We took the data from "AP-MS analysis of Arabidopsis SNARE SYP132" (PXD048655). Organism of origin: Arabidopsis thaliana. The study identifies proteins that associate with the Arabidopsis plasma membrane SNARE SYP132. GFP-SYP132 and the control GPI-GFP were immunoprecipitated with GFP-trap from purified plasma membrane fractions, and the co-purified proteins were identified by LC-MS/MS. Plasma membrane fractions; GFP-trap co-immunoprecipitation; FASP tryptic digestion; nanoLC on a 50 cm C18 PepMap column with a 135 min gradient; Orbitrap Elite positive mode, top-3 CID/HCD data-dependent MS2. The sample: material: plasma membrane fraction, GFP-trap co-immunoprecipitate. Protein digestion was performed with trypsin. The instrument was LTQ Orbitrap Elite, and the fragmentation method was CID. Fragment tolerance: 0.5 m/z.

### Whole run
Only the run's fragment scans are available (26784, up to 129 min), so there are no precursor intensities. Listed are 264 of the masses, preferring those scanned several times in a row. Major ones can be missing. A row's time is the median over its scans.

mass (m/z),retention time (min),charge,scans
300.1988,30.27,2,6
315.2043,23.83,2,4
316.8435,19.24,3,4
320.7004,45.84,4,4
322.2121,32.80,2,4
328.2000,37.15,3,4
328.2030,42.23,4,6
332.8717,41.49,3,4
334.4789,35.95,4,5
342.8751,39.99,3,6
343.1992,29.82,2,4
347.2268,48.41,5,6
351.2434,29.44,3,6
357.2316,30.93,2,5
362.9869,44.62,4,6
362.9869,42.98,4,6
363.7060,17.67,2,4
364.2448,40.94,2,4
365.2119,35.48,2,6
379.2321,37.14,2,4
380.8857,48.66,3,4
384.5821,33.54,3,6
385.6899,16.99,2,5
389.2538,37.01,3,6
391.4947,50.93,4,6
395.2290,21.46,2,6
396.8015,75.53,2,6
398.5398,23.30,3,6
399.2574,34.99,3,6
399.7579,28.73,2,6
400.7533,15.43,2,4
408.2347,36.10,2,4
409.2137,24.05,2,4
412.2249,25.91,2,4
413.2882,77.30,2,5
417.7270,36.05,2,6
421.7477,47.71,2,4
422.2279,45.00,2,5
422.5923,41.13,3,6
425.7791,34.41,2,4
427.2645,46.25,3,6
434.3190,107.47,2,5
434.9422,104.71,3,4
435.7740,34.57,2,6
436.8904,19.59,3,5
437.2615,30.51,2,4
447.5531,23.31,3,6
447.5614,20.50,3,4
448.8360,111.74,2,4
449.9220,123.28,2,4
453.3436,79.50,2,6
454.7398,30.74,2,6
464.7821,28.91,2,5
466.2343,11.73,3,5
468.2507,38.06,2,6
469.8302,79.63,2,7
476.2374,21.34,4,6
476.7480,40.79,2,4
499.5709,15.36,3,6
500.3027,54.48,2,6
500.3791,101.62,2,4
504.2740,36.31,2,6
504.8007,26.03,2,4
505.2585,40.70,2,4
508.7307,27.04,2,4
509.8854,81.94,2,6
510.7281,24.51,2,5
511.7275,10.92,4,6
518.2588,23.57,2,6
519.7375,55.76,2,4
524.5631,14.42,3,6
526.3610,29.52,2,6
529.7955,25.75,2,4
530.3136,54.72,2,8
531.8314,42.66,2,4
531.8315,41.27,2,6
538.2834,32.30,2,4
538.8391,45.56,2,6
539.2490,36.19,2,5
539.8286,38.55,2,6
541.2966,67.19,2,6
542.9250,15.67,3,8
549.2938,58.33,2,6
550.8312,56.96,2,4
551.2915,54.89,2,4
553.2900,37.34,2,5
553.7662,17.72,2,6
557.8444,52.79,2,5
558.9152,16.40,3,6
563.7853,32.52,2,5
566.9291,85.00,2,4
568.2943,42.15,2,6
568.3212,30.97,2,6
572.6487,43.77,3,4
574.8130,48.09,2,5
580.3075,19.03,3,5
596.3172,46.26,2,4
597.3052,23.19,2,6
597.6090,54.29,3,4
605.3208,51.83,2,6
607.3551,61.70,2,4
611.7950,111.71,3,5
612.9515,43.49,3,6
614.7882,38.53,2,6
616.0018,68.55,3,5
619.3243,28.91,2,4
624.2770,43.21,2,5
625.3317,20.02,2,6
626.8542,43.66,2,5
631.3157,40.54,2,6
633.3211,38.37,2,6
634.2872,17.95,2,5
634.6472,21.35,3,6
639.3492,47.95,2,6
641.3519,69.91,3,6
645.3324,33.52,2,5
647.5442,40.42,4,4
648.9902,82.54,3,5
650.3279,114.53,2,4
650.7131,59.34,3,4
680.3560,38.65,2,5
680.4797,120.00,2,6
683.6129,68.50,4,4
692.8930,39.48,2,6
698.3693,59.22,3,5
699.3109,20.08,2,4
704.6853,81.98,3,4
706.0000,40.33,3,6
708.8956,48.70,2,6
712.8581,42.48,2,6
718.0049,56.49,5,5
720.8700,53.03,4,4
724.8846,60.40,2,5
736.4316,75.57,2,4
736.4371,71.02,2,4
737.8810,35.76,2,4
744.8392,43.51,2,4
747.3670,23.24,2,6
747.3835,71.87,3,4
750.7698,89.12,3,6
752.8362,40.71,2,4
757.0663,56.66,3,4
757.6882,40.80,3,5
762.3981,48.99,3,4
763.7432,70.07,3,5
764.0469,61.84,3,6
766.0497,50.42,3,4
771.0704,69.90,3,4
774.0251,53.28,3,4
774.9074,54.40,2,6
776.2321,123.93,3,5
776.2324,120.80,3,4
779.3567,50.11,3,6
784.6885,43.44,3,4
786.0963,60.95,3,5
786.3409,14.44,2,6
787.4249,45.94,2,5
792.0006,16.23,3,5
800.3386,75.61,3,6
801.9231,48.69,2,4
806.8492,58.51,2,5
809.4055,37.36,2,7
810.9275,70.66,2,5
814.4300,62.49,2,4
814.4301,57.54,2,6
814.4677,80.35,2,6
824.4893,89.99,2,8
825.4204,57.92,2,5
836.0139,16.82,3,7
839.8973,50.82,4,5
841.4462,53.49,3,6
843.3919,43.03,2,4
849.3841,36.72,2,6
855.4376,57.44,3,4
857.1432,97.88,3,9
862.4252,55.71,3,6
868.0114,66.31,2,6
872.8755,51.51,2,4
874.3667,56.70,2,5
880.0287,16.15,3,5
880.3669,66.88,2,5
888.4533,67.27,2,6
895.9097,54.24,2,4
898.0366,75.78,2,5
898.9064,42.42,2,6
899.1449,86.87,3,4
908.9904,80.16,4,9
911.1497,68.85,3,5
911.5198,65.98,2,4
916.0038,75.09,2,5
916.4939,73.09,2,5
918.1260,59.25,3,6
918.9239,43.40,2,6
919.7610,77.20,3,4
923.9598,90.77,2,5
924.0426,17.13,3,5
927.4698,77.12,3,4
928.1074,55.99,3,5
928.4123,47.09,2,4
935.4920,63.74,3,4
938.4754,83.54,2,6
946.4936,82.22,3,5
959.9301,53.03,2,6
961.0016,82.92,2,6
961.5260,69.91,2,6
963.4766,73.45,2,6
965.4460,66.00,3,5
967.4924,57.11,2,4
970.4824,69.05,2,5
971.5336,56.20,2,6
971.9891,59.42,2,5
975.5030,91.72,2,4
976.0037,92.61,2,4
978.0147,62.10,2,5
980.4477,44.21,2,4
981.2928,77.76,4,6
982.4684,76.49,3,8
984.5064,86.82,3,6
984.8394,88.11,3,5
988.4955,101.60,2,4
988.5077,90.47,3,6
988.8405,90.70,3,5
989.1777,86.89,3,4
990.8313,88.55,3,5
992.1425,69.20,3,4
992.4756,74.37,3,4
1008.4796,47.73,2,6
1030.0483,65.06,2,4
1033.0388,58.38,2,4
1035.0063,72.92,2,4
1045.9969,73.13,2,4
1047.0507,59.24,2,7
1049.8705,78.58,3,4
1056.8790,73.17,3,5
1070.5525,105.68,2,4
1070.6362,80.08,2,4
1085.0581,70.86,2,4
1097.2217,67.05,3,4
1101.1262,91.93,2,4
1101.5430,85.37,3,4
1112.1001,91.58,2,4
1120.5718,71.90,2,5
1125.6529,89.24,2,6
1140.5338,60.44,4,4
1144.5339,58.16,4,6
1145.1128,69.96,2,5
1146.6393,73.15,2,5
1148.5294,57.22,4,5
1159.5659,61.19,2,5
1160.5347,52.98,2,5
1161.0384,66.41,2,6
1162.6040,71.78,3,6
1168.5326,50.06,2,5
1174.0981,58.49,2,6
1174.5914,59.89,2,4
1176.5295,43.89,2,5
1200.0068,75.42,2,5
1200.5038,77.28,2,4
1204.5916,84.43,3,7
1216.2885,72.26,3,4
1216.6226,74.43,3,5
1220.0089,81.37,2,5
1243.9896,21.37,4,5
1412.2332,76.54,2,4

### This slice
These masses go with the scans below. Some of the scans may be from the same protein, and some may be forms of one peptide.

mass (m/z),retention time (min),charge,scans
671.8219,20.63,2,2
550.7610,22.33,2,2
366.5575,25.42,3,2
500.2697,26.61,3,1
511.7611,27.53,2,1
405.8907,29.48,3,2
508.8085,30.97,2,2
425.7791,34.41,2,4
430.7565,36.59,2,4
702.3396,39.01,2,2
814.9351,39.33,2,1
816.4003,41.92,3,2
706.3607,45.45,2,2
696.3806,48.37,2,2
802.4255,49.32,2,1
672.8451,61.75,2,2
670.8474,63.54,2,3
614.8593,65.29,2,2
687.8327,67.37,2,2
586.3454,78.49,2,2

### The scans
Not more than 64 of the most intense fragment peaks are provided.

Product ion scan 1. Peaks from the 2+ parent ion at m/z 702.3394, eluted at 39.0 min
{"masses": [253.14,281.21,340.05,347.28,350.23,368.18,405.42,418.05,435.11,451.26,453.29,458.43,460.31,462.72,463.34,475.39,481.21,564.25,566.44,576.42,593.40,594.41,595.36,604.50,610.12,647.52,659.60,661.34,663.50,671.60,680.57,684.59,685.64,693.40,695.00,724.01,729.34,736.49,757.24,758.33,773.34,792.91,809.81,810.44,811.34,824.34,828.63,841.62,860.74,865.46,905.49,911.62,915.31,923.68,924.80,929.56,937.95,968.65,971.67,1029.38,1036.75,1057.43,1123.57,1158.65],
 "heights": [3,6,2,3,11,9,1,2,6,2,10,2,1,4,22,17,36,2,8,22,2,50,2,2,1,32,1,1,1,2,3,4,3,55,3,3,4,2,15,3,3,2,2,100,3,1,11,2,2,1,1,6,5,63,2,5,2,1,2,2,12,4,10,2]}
Proposed peptide: C(+39.99)HSIIYATGATAR
Chance of being right: 75%
Alternatives: something else, 25%
Protein: NADPH-dependent thioredoxin reductase 3 (NTRC, O22229), if the peptide is right
Interpreted peaks: 253.14 is a2, 281.21 is b2, 347.28 is y3, 350.23 is b3-18, 368.18 is b3, 453.29 is a4, 463.34 is b4-18, 475.39 is y5, 481.21 is b4, 566.44 is a5, 576.42 is y6 or b5-18, 594.41 is b5, 595.36 is b5 isotope, 647.52 is y7, 693.40 is precursor-18^2+, 757.24 is b6, 758.33 is b6 isotope, 810.44 is y8, 811.34 is y8 isotope, 828.63 is b7, 911.62 is b8-18, 923.68 is y9, 924.80 is y9 isotope, 929.56 is b8, 1036.75 is y10, 1057.43 is b10, 1123.57 is y11, 1158.65 is b11

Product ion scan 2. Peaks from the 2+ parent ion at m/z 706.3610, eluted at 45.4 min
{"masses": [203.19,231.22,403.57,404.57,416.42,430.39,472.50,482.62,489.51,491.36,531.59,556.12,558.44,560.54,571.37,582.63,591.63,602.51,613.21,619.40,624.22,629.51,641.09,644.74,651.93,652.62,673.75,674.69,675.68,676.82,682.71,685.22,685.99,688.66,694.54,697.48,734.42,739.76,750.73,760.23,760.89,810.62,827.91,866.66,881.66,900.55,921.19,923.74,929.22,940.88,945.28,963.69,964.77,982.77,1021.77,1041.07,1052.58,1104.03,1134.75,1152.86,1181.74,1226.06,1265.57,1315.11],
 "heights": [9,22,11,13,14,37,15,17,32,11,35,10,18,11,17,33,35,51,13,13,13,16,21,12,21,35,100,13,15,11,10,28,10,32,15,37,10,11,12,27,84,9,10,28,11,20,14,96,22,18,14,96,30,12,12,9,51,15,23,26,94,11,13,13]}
Proposed peptide: MVEEYSAATGILK
Chance of being right: 99%
Protein: Short-chain dehydrogenase reductase 3a (SDR3a, O80713)
Interpreted peaks: 203.19 is a2, 231.22 is b2, 430.39 is y4, 489.51 is b4, 531.59 is y5, 591.63 is y11^2+, 602.51 is y6, 641.09 is y12^2+, 652.62 is b5, 673.75 is y7, 674.69 is y7 isotope, 697.48 is precursor-18^2+, 760.89 is y8, 810.62 is b7, 881.66 is b8, 923.74 is y9, 982.77 is b9, 1052.58 is y10, 1134.75 is b11-18, 1152.86 is b11, 1181.74 is y11

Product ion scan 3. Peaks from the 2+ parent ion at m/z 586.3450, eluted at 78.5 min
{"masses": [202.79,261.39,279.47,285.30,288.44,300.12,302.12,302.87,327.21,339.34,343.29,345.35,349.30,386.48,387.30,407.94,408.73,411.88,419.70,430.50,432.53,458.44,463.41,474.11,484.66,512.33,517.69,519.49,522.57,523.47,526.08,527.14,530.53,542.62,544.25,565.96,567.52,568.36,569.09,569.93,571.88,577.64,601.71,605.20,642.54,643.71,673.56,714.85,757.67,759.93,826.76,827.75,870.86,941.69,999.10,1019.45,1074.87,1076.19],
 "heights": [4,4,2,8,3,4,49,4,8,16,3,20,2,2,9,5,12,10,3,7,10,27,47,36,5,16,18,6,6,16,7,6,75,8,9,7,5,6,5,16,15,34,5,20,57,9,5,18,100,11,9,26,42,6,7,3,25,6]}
Proposed peptide: PGFLDAIIGIR
Chance of being right: 99%
Protein: Trigger factor-like protein TIG, Chloroplastic (TIG, Q8S9L5)
Interpreted peaks: 288.44 is y2, 302.12 is b3, 345.35 is y3, 387.30 is a4, 458.44 is y4, 512.33 is b5-18, 530.53 is b5, 577.64 is precursor-18^2+, 601.71 is b6, 642.54 is y6, 643.71 is y6 isotope, 757.67 is y7, 827.75 is b8, 870.86 is y8, 1074.87 is y10

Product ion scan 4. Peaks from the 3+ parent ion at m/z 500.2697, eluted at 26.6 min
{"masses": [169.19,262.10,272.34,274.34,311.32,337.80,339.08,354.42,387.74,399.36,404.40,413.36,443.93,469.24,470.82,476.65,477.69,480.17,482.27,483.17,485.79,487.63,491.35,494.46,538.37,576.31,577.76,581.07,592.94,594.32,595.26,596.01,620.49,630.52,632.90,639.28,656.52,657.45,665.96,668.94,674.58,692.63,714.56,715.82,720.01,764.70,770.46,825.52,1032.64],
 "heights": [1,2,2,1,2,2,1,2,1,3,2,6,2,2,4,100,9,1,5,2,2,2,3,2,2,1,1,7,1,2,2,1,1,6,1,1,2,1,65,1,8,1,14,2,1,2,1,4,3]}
Proposed peptide: APAVKPTC(+57.02)PTDTLK
Chance of being right: 99%
Protein: At2g45180 (At2g45180, Q42044)
Interpreted peaks: 311.32 is a4, 337.80 is y6^2+, 404.40 is b8-18^2+, 413.36 is b8^2+, 476.65 is y4, 477.69 is y4 isotope, 494.46 is precursor-18^3+, 581.07 is y10^2+, 630.52 is y11^2+, 665.96 is y12^2+, 674.58 is y6, 714.56 is y13^2+, 825.52 is b8, 1032.64 is y9

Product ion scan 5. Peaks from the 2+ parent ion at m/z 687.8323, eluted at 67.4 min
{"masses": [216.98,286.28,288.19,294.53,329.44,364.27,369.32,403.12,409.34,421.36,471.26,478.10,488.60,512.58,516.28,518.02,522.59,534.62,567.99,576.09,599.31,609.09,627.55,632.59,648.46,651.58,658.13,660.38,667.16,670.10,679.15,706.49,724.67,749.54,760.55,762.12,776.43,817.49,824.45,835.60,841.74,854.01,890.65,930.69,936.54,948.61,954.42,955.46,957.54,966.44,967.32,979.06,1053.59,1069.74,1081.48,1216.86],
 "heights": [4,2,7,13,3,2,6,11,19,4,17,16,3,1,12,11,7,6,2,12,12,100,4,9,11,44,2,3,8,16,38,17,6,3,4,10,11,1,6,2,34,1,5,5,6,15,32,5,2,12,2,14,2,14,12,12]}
Proposed peptide: GTFDLW(+3.99)ELDFK
Chance of being right: 90%
Protein: Beta carbonic anhydrase 4 (BCA4, Q94CE4) (or a close relative)
Interpreted peaks: 288.19 is b3-18, 294.53 is y2, 409.34 is y3, 421.36 is b4, 478.10 is y7^2+, 516.28 is b5-18, 522.59 is y4, 534.62 is b5, 609.09 is y9^2+, 651.58 is y5, 679.15 is precursor-18^2+, 706.49 is b6-18, 724.67 is b6, 824.45 is y6-17, 835.60 is b7-18, 841.74 is y6, 936.54 is y7-18, 948.61 is b8-18, 954.42 is y7, 955.46 is y7 isotope, 966.44 is b8, 967.32 is b8 isotope, 1053.59 is a9, 1069.74 is y8, 1081.48 is b9, 1216.86 is y9

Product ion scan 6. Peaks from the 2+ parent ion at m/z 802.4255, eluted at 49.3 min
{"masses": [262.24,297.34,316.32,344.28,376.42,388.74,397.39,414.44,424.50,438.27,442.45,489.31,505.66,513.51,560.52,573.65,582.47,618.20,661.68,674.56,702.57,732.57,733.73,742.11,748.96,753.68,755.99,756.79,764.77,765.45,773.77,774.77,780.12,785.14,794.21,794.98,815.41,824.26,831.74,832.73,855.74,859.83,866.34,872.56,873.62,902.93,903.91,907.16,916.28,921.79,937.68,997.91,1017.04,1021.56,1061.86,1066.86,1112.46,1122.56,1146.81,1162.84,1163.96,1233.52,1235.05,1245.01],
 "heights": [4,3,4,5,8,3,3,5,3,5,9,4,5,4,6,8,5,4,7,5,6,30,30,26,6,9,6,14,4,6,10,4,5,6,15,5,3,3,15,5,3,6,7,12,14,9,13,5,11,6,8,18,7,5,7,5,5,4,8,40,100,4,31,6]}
Proposed peptide: VN(+0.98)GVAPYAVATAINSR
Chance of being right: 70%
Alternatives: something else, 30%
Protein: Short-chain dehydrogenase reductase 3a (SDR3a, O80713), if the peptide is right
Interpreted peaks: 262.24 is y2, 376.42 is y3, 414.44 is a5, 424.50 is b5-18, 442.45 is b5, 489.31 is y4, 560.52 is y5, 661.68 is y6, 674.56 is a7, 702.57 is b7, 732.57 is y7, 773.77 is b8, 774.77 is b8 isotope, 831.74 is y8, 832.73 is y8 isotope, 855.74 is b9-17, 872.56 is b9, 902.93 is y9, 1162.84 is y11

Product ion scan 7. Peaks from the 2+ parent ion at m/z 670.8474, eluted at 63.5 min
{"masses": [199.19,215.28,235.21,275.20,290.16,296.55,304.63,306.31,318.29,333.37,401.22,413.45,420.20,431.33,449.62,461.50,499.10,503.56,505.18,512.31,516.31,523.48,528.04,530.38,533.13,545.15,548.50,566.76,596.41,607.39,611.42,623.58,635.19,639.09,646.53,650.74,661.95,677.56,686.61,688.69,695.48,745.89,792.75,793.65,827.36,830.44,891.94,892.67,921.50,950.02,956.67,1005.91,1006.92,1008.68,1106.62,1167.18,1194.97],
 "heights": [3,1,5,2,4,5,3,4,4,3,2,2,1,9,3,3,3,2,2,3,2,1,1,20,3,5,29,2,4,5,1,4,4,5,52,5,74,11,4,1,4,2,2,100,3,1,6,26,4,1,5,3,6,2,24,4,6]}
Proposed peptide: SFTLVFPESWK
Chance of being right: 99%
Protein: Trigger factor-like protein TIG, Chloroplastic (TIG, Q8S9L5)
Interpreted peaks: 235.21 is b2, 318.29 is b3-18, 333.37 is y2, 431.33 is b4-18, 503.56 is y8^2+, 530.38 is b5-18, 548.50 is b5, 646.53 is y5, 661.95 is precursor-18^2+, 677.56 is b6-18, 695.48 is b6, 793.65 is y6, 892.67 is y7, 921.50 is b8, 1005.91 is y8, 1008.68 is b9, 1106.62 is y9

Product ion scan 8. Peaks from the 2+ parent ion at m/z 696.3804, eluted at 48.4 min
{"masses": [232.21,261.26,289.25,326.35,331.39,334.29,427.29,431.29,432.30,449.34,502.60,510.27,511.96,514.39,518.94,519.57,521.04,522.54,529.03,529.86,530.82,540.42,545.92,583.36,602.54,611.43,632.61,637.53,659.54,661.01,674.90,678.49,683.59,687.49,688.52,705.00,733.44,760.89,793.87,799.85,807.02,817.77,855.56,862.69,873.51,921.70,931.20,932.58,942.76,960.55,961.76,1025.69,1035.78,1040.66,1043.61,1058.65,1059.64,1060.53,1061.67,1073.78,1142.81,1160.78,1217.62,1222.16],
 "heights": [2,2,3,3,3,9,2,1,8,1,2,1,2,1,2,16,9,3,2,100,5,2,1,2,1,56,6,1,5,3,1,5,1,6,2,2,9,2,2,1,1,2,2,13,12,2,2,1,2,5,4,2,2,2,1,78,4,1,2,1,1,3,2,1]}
Proposed peptide: GLYPVETISTVGR
Chance of being right: 99%
Protein: Pyruvate kinase (At3g52990, Q94KE3)
Interpreted peaks: 232.21 is y2, 331.39 is y3, 334.29 is b3, 432.30 is y4, 519.57 is y5, 521.04 is y10-18^2+, 529.86 is y10^2+, 611.43 is y11^2+, 632.61 is y6, 659.54 is b6, 687.49 is precursor-18^2+, 733.44 is y7, 862.69 is y8, 873.51 is b8, 942.76 is b9-18, 960.55 is b9, 1040.66 is y10-18, 1058.65 is y10, 1059.64 is y10 isotope, 1160.78 is b11, 1217.62 is b12

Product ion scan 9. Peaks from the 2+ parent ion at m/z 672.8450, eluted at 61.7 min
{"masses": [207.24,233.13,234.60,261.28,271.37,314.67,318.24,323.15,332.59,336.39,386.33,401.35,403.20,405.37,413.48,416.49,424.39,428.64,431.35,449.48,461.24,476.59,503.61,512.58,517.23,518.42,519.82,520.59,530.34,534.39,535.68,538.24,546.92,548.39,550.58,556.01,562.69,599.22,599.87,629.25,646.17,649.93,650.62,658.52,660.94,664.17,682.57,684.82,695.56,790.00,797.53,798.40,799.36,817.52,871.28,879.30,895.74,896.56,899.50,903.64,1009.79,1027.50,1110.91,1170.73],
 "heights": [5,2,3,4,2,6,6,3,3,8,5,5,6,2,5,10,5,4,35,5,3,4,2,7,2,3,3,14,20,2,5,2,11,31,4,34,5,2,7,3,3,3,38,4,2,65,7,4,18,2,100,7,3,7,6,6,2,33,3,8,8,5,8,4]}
Against scan 7, the neutral mass is about 4.00 Da heavier. The peaks in common include that scan's b5 and b6. Shifted by that mass: scan 7's y5 to 650.62, y6 to 797.53, y7 to 896.56, y8 to 1009.79, y9 to 1110.91.
Proposed peptide: SFTLVFPESW(+3.99)K
Chance of being right: 85%
Alternatives: something else, 15%
Protein: Trigger factor-like protein TIG, Chloroplastic (TIG, Q8S9L5)
Interpreted peaks: 207.24 is a2, 318.24 is b3-18, 336.39 is b3, 424.39 is y3, 431.35 is b4-18, 449.48 is b4, 520.59 is a5, 530.34 is b5-18, 546.92 is y9-18^2+, 548.39 is b5, 556.01 is y9^2+, 650.62 is y5, 664.17 is precursor-18^2+, 695.56 is b6, 797.53 is y6, 798.40 is y6 isotope, 896.56 is y7, 903.64 is b8-18, 1009.79 is y8, 1110.91 is y9, 1170.73 is a10

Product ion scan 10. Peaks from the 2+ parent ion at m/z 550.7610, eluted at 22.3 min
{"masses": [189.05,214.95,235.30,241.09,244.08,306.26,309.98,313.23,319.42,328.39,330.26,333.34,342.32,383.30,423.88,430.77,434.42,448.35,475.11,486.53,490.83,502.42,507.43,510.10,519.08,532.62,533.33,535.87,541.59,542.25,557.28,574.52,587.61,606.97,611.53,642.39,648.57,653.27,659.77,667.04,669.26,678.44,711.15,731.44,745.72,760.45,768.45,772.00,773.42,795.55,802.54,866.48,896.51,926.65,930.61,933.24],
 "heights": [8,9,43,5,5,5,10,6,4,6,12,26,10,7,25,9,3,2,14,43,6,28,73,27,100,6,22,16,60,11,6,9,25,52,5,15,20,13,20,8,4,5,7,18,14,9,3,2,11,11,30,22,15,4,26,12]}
Proposed peptide: PHAM(+15.99)ESVTGR
Chance of being right: 99%
Protein: Trigger factor-like protein TIG, Chloroplastic (TIG, Q8S9L5)
Interpreted peaks: 235.30 is b2, 306.26 is b3, 333.34 is y3, 502.42 is y9^2+ or y5-17, 519.08 is y5, 541.59 is precursor-18^2+, 648.57 is y6, 669.26 is b6, 768.45 is b7, 795.55 is y7, 866.48 is y8, 926.65 is b9

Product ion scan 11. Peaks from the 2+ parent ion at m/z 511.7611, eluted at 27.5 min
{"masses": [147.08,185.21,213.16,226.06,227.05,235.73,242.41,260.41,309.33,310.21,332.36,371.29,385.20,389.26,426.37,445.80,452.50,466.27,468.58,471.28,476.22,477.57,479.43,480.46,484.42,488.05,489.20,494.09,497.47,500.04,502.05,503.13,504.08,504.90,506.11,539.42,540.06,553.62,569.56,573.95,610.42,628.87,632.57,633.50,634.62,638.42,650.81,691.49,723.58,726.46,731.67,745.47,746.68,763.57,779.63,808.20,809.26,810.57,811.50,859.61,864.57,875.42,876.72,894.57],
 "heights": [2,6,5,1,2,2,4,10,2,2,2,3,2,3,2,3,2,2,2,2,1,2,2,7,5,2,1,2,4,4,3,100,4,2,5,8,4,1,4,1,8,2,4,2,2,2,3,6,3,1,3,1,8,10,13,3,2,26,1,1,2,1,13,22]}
Proposed peptide: KDAW(+3.99)EELK
Chance of being right: 85%
Alternatives: something else, 15%
Protein: Small ribosomal subunit protein cS23z (At1g68590, Q9SX22) (or a close relative)
Interpreted peaks: 242.41 is y2-18, 260.41 is y2, 503.13 is precursor-18^2+, 634.62 is b5, 691.49 is y5-17, 763.57 is b6, 779.63 is y6, 876.72 is b7, 894.57 is y7

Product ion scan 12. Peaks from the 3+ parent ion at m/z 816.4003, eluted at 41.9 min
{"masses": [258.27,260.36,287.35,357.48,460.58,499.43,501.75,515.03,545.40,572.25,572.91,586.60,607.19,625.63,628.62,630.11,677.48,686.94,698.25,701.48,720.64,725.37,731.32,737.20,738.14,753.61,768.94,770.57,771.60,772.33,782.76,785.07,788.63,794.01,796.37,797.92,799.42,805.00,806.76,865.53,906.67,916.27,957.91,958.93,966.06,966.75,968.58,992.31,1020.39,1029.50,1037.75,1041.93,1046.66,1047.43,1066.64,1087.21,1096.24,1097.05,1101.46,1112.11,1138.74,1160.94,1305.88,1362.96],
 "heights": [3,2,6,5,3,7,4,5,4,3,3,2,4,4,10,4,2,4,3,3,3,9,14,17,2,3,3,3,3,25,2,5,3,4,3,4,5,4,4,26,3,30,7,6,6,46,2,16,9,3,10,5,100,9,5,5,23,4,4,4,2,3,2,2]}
Proposed peptide: GSIVC(+57.02)TTSVASEIGGPGPHAYTASK
Chance of being right: 90%
Protein: Short-chain dehydrogenase reductase 3a (SDR3a, O80713)
Interpreted peaks: 258.27 is b3, 628.62 is y13^2+, 772.33 is y16^2+, 966.06 is y20^2+

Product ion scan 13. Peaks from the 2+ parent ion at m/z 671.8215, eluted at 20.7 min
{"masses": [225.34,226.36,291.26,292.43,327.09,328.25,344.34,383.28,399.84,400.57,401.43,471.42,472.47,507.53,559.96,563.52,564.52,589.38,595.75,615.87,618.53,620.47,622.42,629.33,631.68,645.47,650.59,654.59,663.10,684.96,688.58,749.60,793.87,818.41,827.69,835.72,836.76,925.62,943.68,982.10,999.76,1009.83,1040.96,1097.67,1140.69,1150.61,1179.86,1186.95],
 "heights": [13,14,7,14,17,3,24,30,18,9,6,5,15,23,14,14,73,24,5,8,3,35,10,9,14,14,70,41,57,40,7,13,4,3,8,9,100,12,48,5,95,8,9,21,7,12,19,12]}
Proposed peptide: TNKYSEGYPGAR
Chance of being right: 99%
Protein: Serine hydroxymethyltransferase 1, mitochondrial (SHM1, Q9SZJ5) (or a close relative)
Interpreted peaks: 344.34 is b3, 383.28 is y4-17, 400.57 is y4, 472.47 is b8^2+, 507.53 is b4, 563.52 is y5, 564.52 is y10^2+, 620.47 is y6, 663.10 is precursor-18^2+, 749.60 is y7, 818.41 is y8-18, 836.76 is y8, 925.62 is b8-18, 943.68 is b8, 999.76 is y9, 1097.67 is b10, 1140.69 is a11, 1150.61 is b11-18

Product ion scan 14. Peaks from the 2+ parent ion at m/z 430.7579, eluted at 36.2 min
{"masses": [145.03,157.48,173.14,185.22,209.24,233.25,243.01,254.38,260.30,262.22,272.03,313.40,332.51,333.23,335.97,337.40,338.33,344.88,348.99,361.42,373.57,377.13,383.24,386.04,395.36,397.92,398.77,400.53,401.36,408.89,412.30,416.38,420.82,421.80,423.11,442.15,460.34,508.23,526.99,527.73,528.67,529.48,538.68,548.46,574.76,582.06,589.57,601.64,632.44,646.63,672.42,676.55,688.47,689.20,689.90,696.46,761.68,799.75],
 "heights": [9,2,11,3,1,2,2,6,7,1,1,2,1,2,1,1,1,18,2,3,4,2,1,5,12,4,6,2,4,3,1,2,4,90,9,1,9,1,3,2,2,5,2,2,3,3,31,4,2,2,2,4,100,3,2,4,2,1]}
Proposed peptide: ATVESILK
Chance of being right: 99%
Protein: Trigger factor-like protein TIG, Chloroplastic (TIG, Q8S9L5)
Interpreted peaks: 145.03 is a2, 173.14 is b2, 254.38 is b3-18, 260.30 is y2, 344.88 is y6^2+, 373.57 is y3, 395.36 is y7^2+, 401.36 is b4, 421.80 is precursor-18^2+, 460.34 is y4, 589.57 is y5, 688.47 is y6, 696.46 is b7-18

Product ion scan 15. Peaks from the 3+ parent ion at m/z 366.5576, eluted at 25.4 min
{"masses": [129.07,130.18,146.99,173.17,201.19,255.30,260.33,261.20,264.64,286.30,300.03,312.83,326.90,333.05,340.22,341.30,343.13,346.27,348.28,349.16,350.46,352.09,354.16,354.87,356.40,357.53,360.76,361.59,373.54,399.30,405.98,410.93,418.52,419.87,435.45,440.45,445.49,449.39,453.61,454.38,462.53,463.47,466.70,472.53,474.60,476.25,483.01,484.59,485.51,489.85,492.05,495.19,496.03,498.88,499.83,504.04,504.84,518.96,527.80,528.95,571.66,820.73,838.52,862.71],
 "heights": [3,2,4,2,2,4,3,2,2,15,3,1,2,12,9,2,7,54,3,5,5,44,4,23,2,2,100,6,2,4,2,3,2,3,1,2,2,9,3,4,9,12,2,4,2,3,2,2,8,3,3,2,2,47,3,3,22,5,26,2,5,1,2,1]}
Proposed peptide: ISVGDVLGPLK
Chance of being right: 85%
Alternatives: something else, 15%
Protein: Cytochrome P450, family 712, subfamily A, polypeptide 1 (CYP712A1, O48532)
Interpreted peaks: 260.33 is y2, 286.30 is b6^2+, 343.13 is b7^2+, 360.76 is precursor-18^3+, 449.39 is y9^2+, 472.53 is b5, 527.80 is y5, 528.95 is y5 isotope, 571.66 is b6

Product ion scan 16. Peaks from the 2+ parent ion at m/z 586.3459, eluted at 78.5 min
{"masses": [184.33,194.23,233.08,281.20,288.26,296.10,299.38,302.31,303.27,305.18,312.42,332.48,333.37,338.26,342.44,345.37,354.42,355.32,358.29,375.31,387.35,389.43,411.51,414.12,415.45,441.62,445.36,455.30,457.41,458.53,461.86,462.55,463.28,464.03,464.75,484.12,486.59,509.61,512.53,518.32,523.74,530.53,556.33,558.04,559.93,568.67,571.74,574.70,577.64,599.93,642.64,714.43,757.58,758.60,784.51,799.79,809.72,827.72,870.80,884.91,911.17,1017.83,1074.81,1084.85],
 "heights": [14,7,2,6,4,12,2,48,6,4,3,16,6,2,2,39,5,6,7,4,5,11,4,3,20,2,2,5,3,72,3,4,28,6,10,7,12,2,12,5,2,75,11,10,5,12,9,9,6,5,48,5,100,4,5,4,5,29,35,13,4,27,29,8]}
Same precursor as scan 3 and at about the same time. The peaks in common include scan 3's b8, y2, y3, y4, y6, y7, y8 and y10.
Proposed peptide: PGFLDAIIGIR
Chance of being right: 99%
Protein: Trigger factor-like protein TIG, Chloroplastic (TIG, Q8S9L5)
Interpreted peaks: 288.26 is y2, 302.31 is b3, 345.37 is y3, 387.35 is a4, 415.45 is b4, 441.62 is y4-17, 458.53 is y4, 509.61 is y9^2+, 512.53 is b5-18, 530.53 is b5, 571.74 is y5, 577.64 is precursor-18^2+, 642.64 is y6, 714.43 is b7, 757.58 is y7, 758.60 is y7 isotope, 809.72 is b8-18, 827.72 is b8, 870.80 is y8, 884.91 is b9, 1017.83 is y9, 1074.81 is y10

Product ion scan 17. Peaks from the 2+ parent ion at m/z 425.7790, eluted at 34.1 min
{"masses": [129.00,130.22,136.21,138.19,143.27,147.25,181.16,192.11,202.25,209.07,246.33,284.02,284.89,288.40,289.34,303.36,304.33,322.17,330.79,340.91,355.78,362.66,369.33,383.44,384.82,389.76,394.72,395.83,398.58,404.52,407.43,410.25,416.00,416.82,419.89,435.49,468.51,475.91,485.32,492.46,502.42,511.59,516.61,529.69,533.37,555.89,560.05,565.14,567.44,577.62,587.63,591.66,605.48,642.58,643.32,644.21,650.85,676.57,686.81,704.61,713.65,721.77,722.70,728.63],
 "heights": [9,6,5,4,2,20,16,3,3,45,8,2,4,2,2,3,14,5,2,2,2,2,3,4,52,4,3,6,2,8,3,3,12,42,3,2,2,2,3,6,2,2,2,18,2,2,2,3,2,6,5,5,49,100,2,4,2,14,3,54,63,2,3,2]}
Proposed peptide: HALLGLVK
Chance of being right: 99%
Protein: Short-chain dehydrogenase reductase 3a (SDR3a, O80713)
Interpreted peaks: 147.25 is y1, 181.16 is a2, 209.07 is y4^2+ or b2, 246.33 is y2, 304.33 is b3-18, 407.43 is a4, 416.82 is precursor-18^2+, 435.49 is b4, 492.46 is b5, 605.48 is b6, 642.58 is y6, 676.57 is a7, 704.61 is b7, 713.65 is y7

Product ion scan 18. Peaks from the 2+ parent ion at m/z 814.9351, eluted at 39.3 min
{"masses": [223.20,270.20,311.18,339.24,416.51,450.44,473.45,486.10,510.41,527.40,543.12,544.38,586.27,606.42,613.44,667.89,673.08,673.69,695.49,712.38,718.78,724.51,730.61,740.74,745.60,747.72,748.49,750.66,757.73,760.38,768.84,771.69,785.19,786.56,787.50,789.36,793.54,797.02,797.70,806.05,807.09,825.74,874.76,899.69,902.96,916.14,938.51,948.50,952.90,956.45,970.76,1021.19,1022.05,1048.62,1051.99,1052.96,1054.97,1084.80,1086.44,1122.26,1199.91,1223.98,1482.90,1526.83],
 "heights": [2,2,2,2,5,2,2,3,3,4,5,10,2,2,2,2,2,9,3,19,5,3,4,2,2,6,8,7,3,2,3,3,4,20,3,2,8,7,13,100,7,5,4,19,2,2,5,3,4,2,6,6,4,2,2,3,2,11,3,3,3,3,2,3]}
Proposed peptide: EQATDNAILEQIRK
Chance of being right: 99%
Protein: Trigger factor-like protein TIG, Chloroplastic (TIG, Q8S9L5)
Interpreted peaks: 311.18 is b3-18, 416.51 is y3, 450.44 is y7^2+, 486.10 is y8^2+, 543.12 is y9^2+, 544.38 is y4, 673.69 is y5, 712.38 is b7-18, 730.61 is b7, 750.66 is y13^2+, 786.56 is y6, 787.50 is y6 isotope, 806.05 is precursor-18^2+, 899.69 is y7, 938.51 is b9-18, 956.45 is b9, 970.76 is y8, 1084.80 is y9, 1199.91 is y10

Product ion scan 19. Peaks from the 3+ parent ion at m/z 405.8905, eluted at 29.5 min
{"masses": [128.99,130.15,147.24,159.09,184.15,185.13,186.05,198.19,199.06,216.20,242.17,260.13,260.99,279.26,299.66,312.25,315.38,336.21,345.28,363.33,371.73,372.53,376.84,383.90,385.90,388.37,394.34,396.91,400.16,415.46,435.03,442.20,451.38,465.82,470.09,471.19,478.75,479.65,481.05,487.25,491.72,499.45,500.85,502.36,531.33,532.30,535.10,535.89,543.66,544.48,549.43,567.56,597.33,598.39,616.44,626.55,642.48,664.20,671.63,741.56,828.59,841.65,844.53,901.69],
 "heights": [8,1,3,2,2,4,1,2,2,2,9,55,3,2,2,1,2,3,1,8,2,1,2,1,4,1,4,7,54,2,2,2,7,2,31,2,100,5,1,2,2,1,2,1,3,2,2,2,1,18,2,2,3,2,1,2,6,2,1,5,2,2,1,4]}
Proposed peptide: KLENLQDDLK
Chance of being right: 95%
Protein: Uncharacterized protein (A0MFM5)
Interpreted peaks: 128.99 is y1-18, 147.24 is y1, 242.17 is b2, 260.13 is y2, 363.33 is b6^2+ or y9^3+, 400.16 is precursor-18^3+, 470.09 is b8-18^2+ or b8-17^2+, 478.75 is b8^2+, 544.48 is y9^2+

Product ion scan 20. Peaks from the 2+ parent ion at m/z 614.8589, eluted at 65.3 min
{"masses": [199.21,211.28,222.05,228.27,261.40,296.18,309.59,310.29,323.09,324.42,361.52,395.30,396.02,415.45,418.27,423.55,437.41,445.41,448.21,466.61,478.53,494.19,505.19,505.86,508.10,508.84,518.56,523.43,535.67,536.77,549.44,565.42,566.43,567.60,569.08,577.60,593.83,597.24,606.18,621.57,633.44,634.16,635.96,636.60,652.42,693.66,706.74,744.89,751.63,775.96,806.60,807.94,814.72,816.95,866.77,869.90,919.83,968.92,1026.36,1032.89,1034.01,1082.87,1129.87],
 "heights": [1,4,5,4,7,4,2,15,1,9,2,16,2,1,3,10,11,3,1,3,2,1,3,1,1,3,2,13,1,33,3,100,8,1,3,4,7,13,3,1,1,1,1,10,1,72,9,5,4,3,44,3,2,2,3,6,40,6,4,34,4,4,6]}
Proposed peptide: FLFQKAALYK
Chance of being right: 95%
Protein: Pyruvate kinase (At3g52990, Q94KE3)
Interpreted peaks: 261.40 is b2, 310.29 is y2, 423.55 is y3, 518.56 is b4-18, 536.77 is b4, 565.42 is y5, 566.43 is y5 isotope, 606.18 is precursor-18^2+, 636.60 is a5, 693.66 is y6, 806.60 is b7, 919.83 is b8, 968.92 is y8, 1082.87 is b9

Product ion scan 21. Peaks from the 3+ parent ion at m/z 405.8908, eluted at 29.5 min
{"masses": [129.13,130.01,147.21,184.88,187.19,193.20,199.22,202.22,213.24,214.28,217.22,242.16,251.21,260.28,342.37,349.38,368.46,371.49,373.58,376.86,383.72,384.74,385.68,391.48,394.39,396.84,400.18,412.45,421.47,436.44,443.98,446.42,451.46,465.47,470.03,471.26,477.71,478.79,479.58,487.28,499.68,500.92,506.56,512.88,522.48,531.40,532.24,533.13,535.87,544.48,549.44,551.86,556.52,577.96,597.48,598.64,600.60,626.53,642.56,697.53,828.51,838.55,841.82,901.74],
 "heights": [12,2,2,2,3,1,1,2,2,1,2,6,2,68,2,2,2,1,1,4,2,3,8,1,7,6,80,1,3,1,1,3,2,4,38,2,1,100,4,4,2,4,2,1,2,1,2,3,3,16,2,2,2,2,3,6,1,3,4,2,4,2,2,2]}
The same precursor as scan 19 and at about the same time. The peaks in common include scan 19's b8^2+, y2 and y9^2+.
Proposed peptide: KLENLQDDLK
Chance of being right: 90%
Protein: Uncharacterized protein (A0MFM5)
Interpreted peaks: 129.13 is y1-18, 260.28 is y2, 400.18 is precursor-18^3+, 421.47 is b7^2+, 470.03 is b8-18^2+, 478.79 is b8^2+, 544.48 is y9^2+

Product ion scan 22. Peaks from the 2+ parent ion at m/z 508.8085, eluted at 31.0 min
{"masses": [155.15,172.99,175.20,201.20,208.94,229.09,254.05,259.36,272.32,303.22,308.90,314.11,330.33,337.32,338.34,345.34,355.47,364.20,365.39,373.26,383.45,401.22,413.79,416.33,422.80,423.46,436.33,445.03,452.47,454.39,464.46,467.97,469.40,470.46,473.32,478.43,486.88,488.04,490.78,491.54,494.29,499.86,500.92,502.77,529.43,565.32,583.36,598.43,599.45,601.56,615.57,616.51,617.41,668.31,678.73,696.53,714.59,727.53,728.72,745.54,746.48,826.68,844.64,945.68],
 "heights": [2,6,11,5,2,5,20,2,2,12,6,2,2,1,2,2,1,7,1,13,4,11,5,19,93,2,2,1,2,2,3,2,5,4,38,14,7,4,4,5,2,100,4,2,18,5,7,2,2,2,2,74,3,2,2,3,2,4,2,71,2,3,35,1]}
Relative to scan 14, the neutral mass is about 156.10 Da heavier. The peaks in common include scan 14's b2 and b4. Moved by the same mass: that scan's y2 to 416.33 (y3 here), y3 to 529.43 (y4 here), y4 to 616.51 (y5 here), y5 to 745.54 (y6 here), y6 to 844.64 (y7 here).
Proposed peptide: ATVESILKR
Chance of being right: 99%
Protein: Trigger factor-like protein TIG, Chloroplastic (TIG, Q8S9L5)
Interpreted peaks: 155.15 is b2-18, 172.99 is b2, 175.20 is y1, 254.05 is b3-18, 272.32 is b3, 303.22 is y2, 308.90 is y5^2+, 373.26 is y6^2+ or a4, 401.22 is b4, 416.33 is y3, 422.80 is y7^2+, 473.32 is y8^2+, 499.86 is precursor-18^2+, 529.43 is y4, 583.36 is b6-18, 598.43 is y5-18, 616.51 is y5, 617.41 is y5 isotope, 696.53 is b7-18, 727.53 is y6-18, 728.72 is y6-18 isotope, 745.54 is y6, 746.48 is y6 isotope, 844.64 is y7

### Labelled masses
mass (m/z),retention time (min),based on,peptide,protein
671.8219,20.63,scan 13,TNKYSEGYPGAR,SHM1 (or a close relative)
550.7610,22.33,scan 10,PHAM(+15.99)ESVTGR,TIG
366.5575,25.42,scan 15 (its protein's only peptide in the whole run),ISVGDVLGPLK,CYP712A1 (rests on one peptide)
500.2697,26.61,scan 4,APAVKPTC(+57.02)PTDTLK,At2g45180 (Q42044)
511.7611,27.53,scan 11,KDAW(+3.99)EELK,At1g68590 (or a close relative)
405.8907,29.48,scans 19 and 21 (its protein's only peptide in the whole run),KLENLQDDLK,Uncharacterized protein (A0MFM5) (rests on one peptide)
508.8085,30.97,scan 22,ATVESILKR,TIG
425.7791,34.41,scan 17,HALLGLVK,SDR3a
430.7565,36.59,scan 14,ATVESILK,TIG
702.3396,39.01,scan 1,C(+39.99)HSIIYATGATAR (uncertain),"NTRC, if the peptide is right"
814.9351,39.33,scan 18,EQATDNAILEQIRK,TIG
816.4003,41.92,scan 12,GSIVC(+57.02)TTSVASEIGGPGPHAYTASK,SDR3a
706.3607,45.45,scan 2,MVEEYSAATGILK,SDR3a
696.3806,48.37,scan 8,GLYPVETISTVGR,Pyruvate kinase (Q94KE3)
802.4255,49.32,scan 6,VN(+0.98)GVAPYAVATAINSR (uncertain),"SDR3a, if the peptide is right"
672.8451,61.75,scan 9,SFTLVFPESW(+3.99)K,TIG
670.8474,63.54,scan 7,SFTLVFPESWK,TIG
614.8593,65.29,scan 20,FLFQKAALYK,Pyruvate kinase (Q94KE3)
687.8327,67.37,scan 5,GTFDLW(+3.99)ELDFK,BCA4 (or a close relative)
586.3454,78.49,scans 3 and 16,PGFLDAIIGIR,TIG

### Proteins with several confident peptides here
- Scans 2, 12 and 17: 3 peptides of Short-chain dehydrogenase reductase 3a (SDR3a, O80713). These scans cover residues 137-169 and 204-216 of its 257 residues. Scan 6 may belong here too.
- Scans 3, 7, 9, 10, 14, 16, 18 and 22: 6 peptides of Trigger factor-like protein TIG, Chloroplastic (TIG, Q8S9L5). These scans cover residues 162-170, 173-182, 313-323, 329-339 and 400-413 of its 547 residues.
- Scans 8 and 20: 2 peptides of Pyruvate kinase (At3g52990, Q94KE3). These scans cover residues 293-302 and 353-365 of its 527 residues.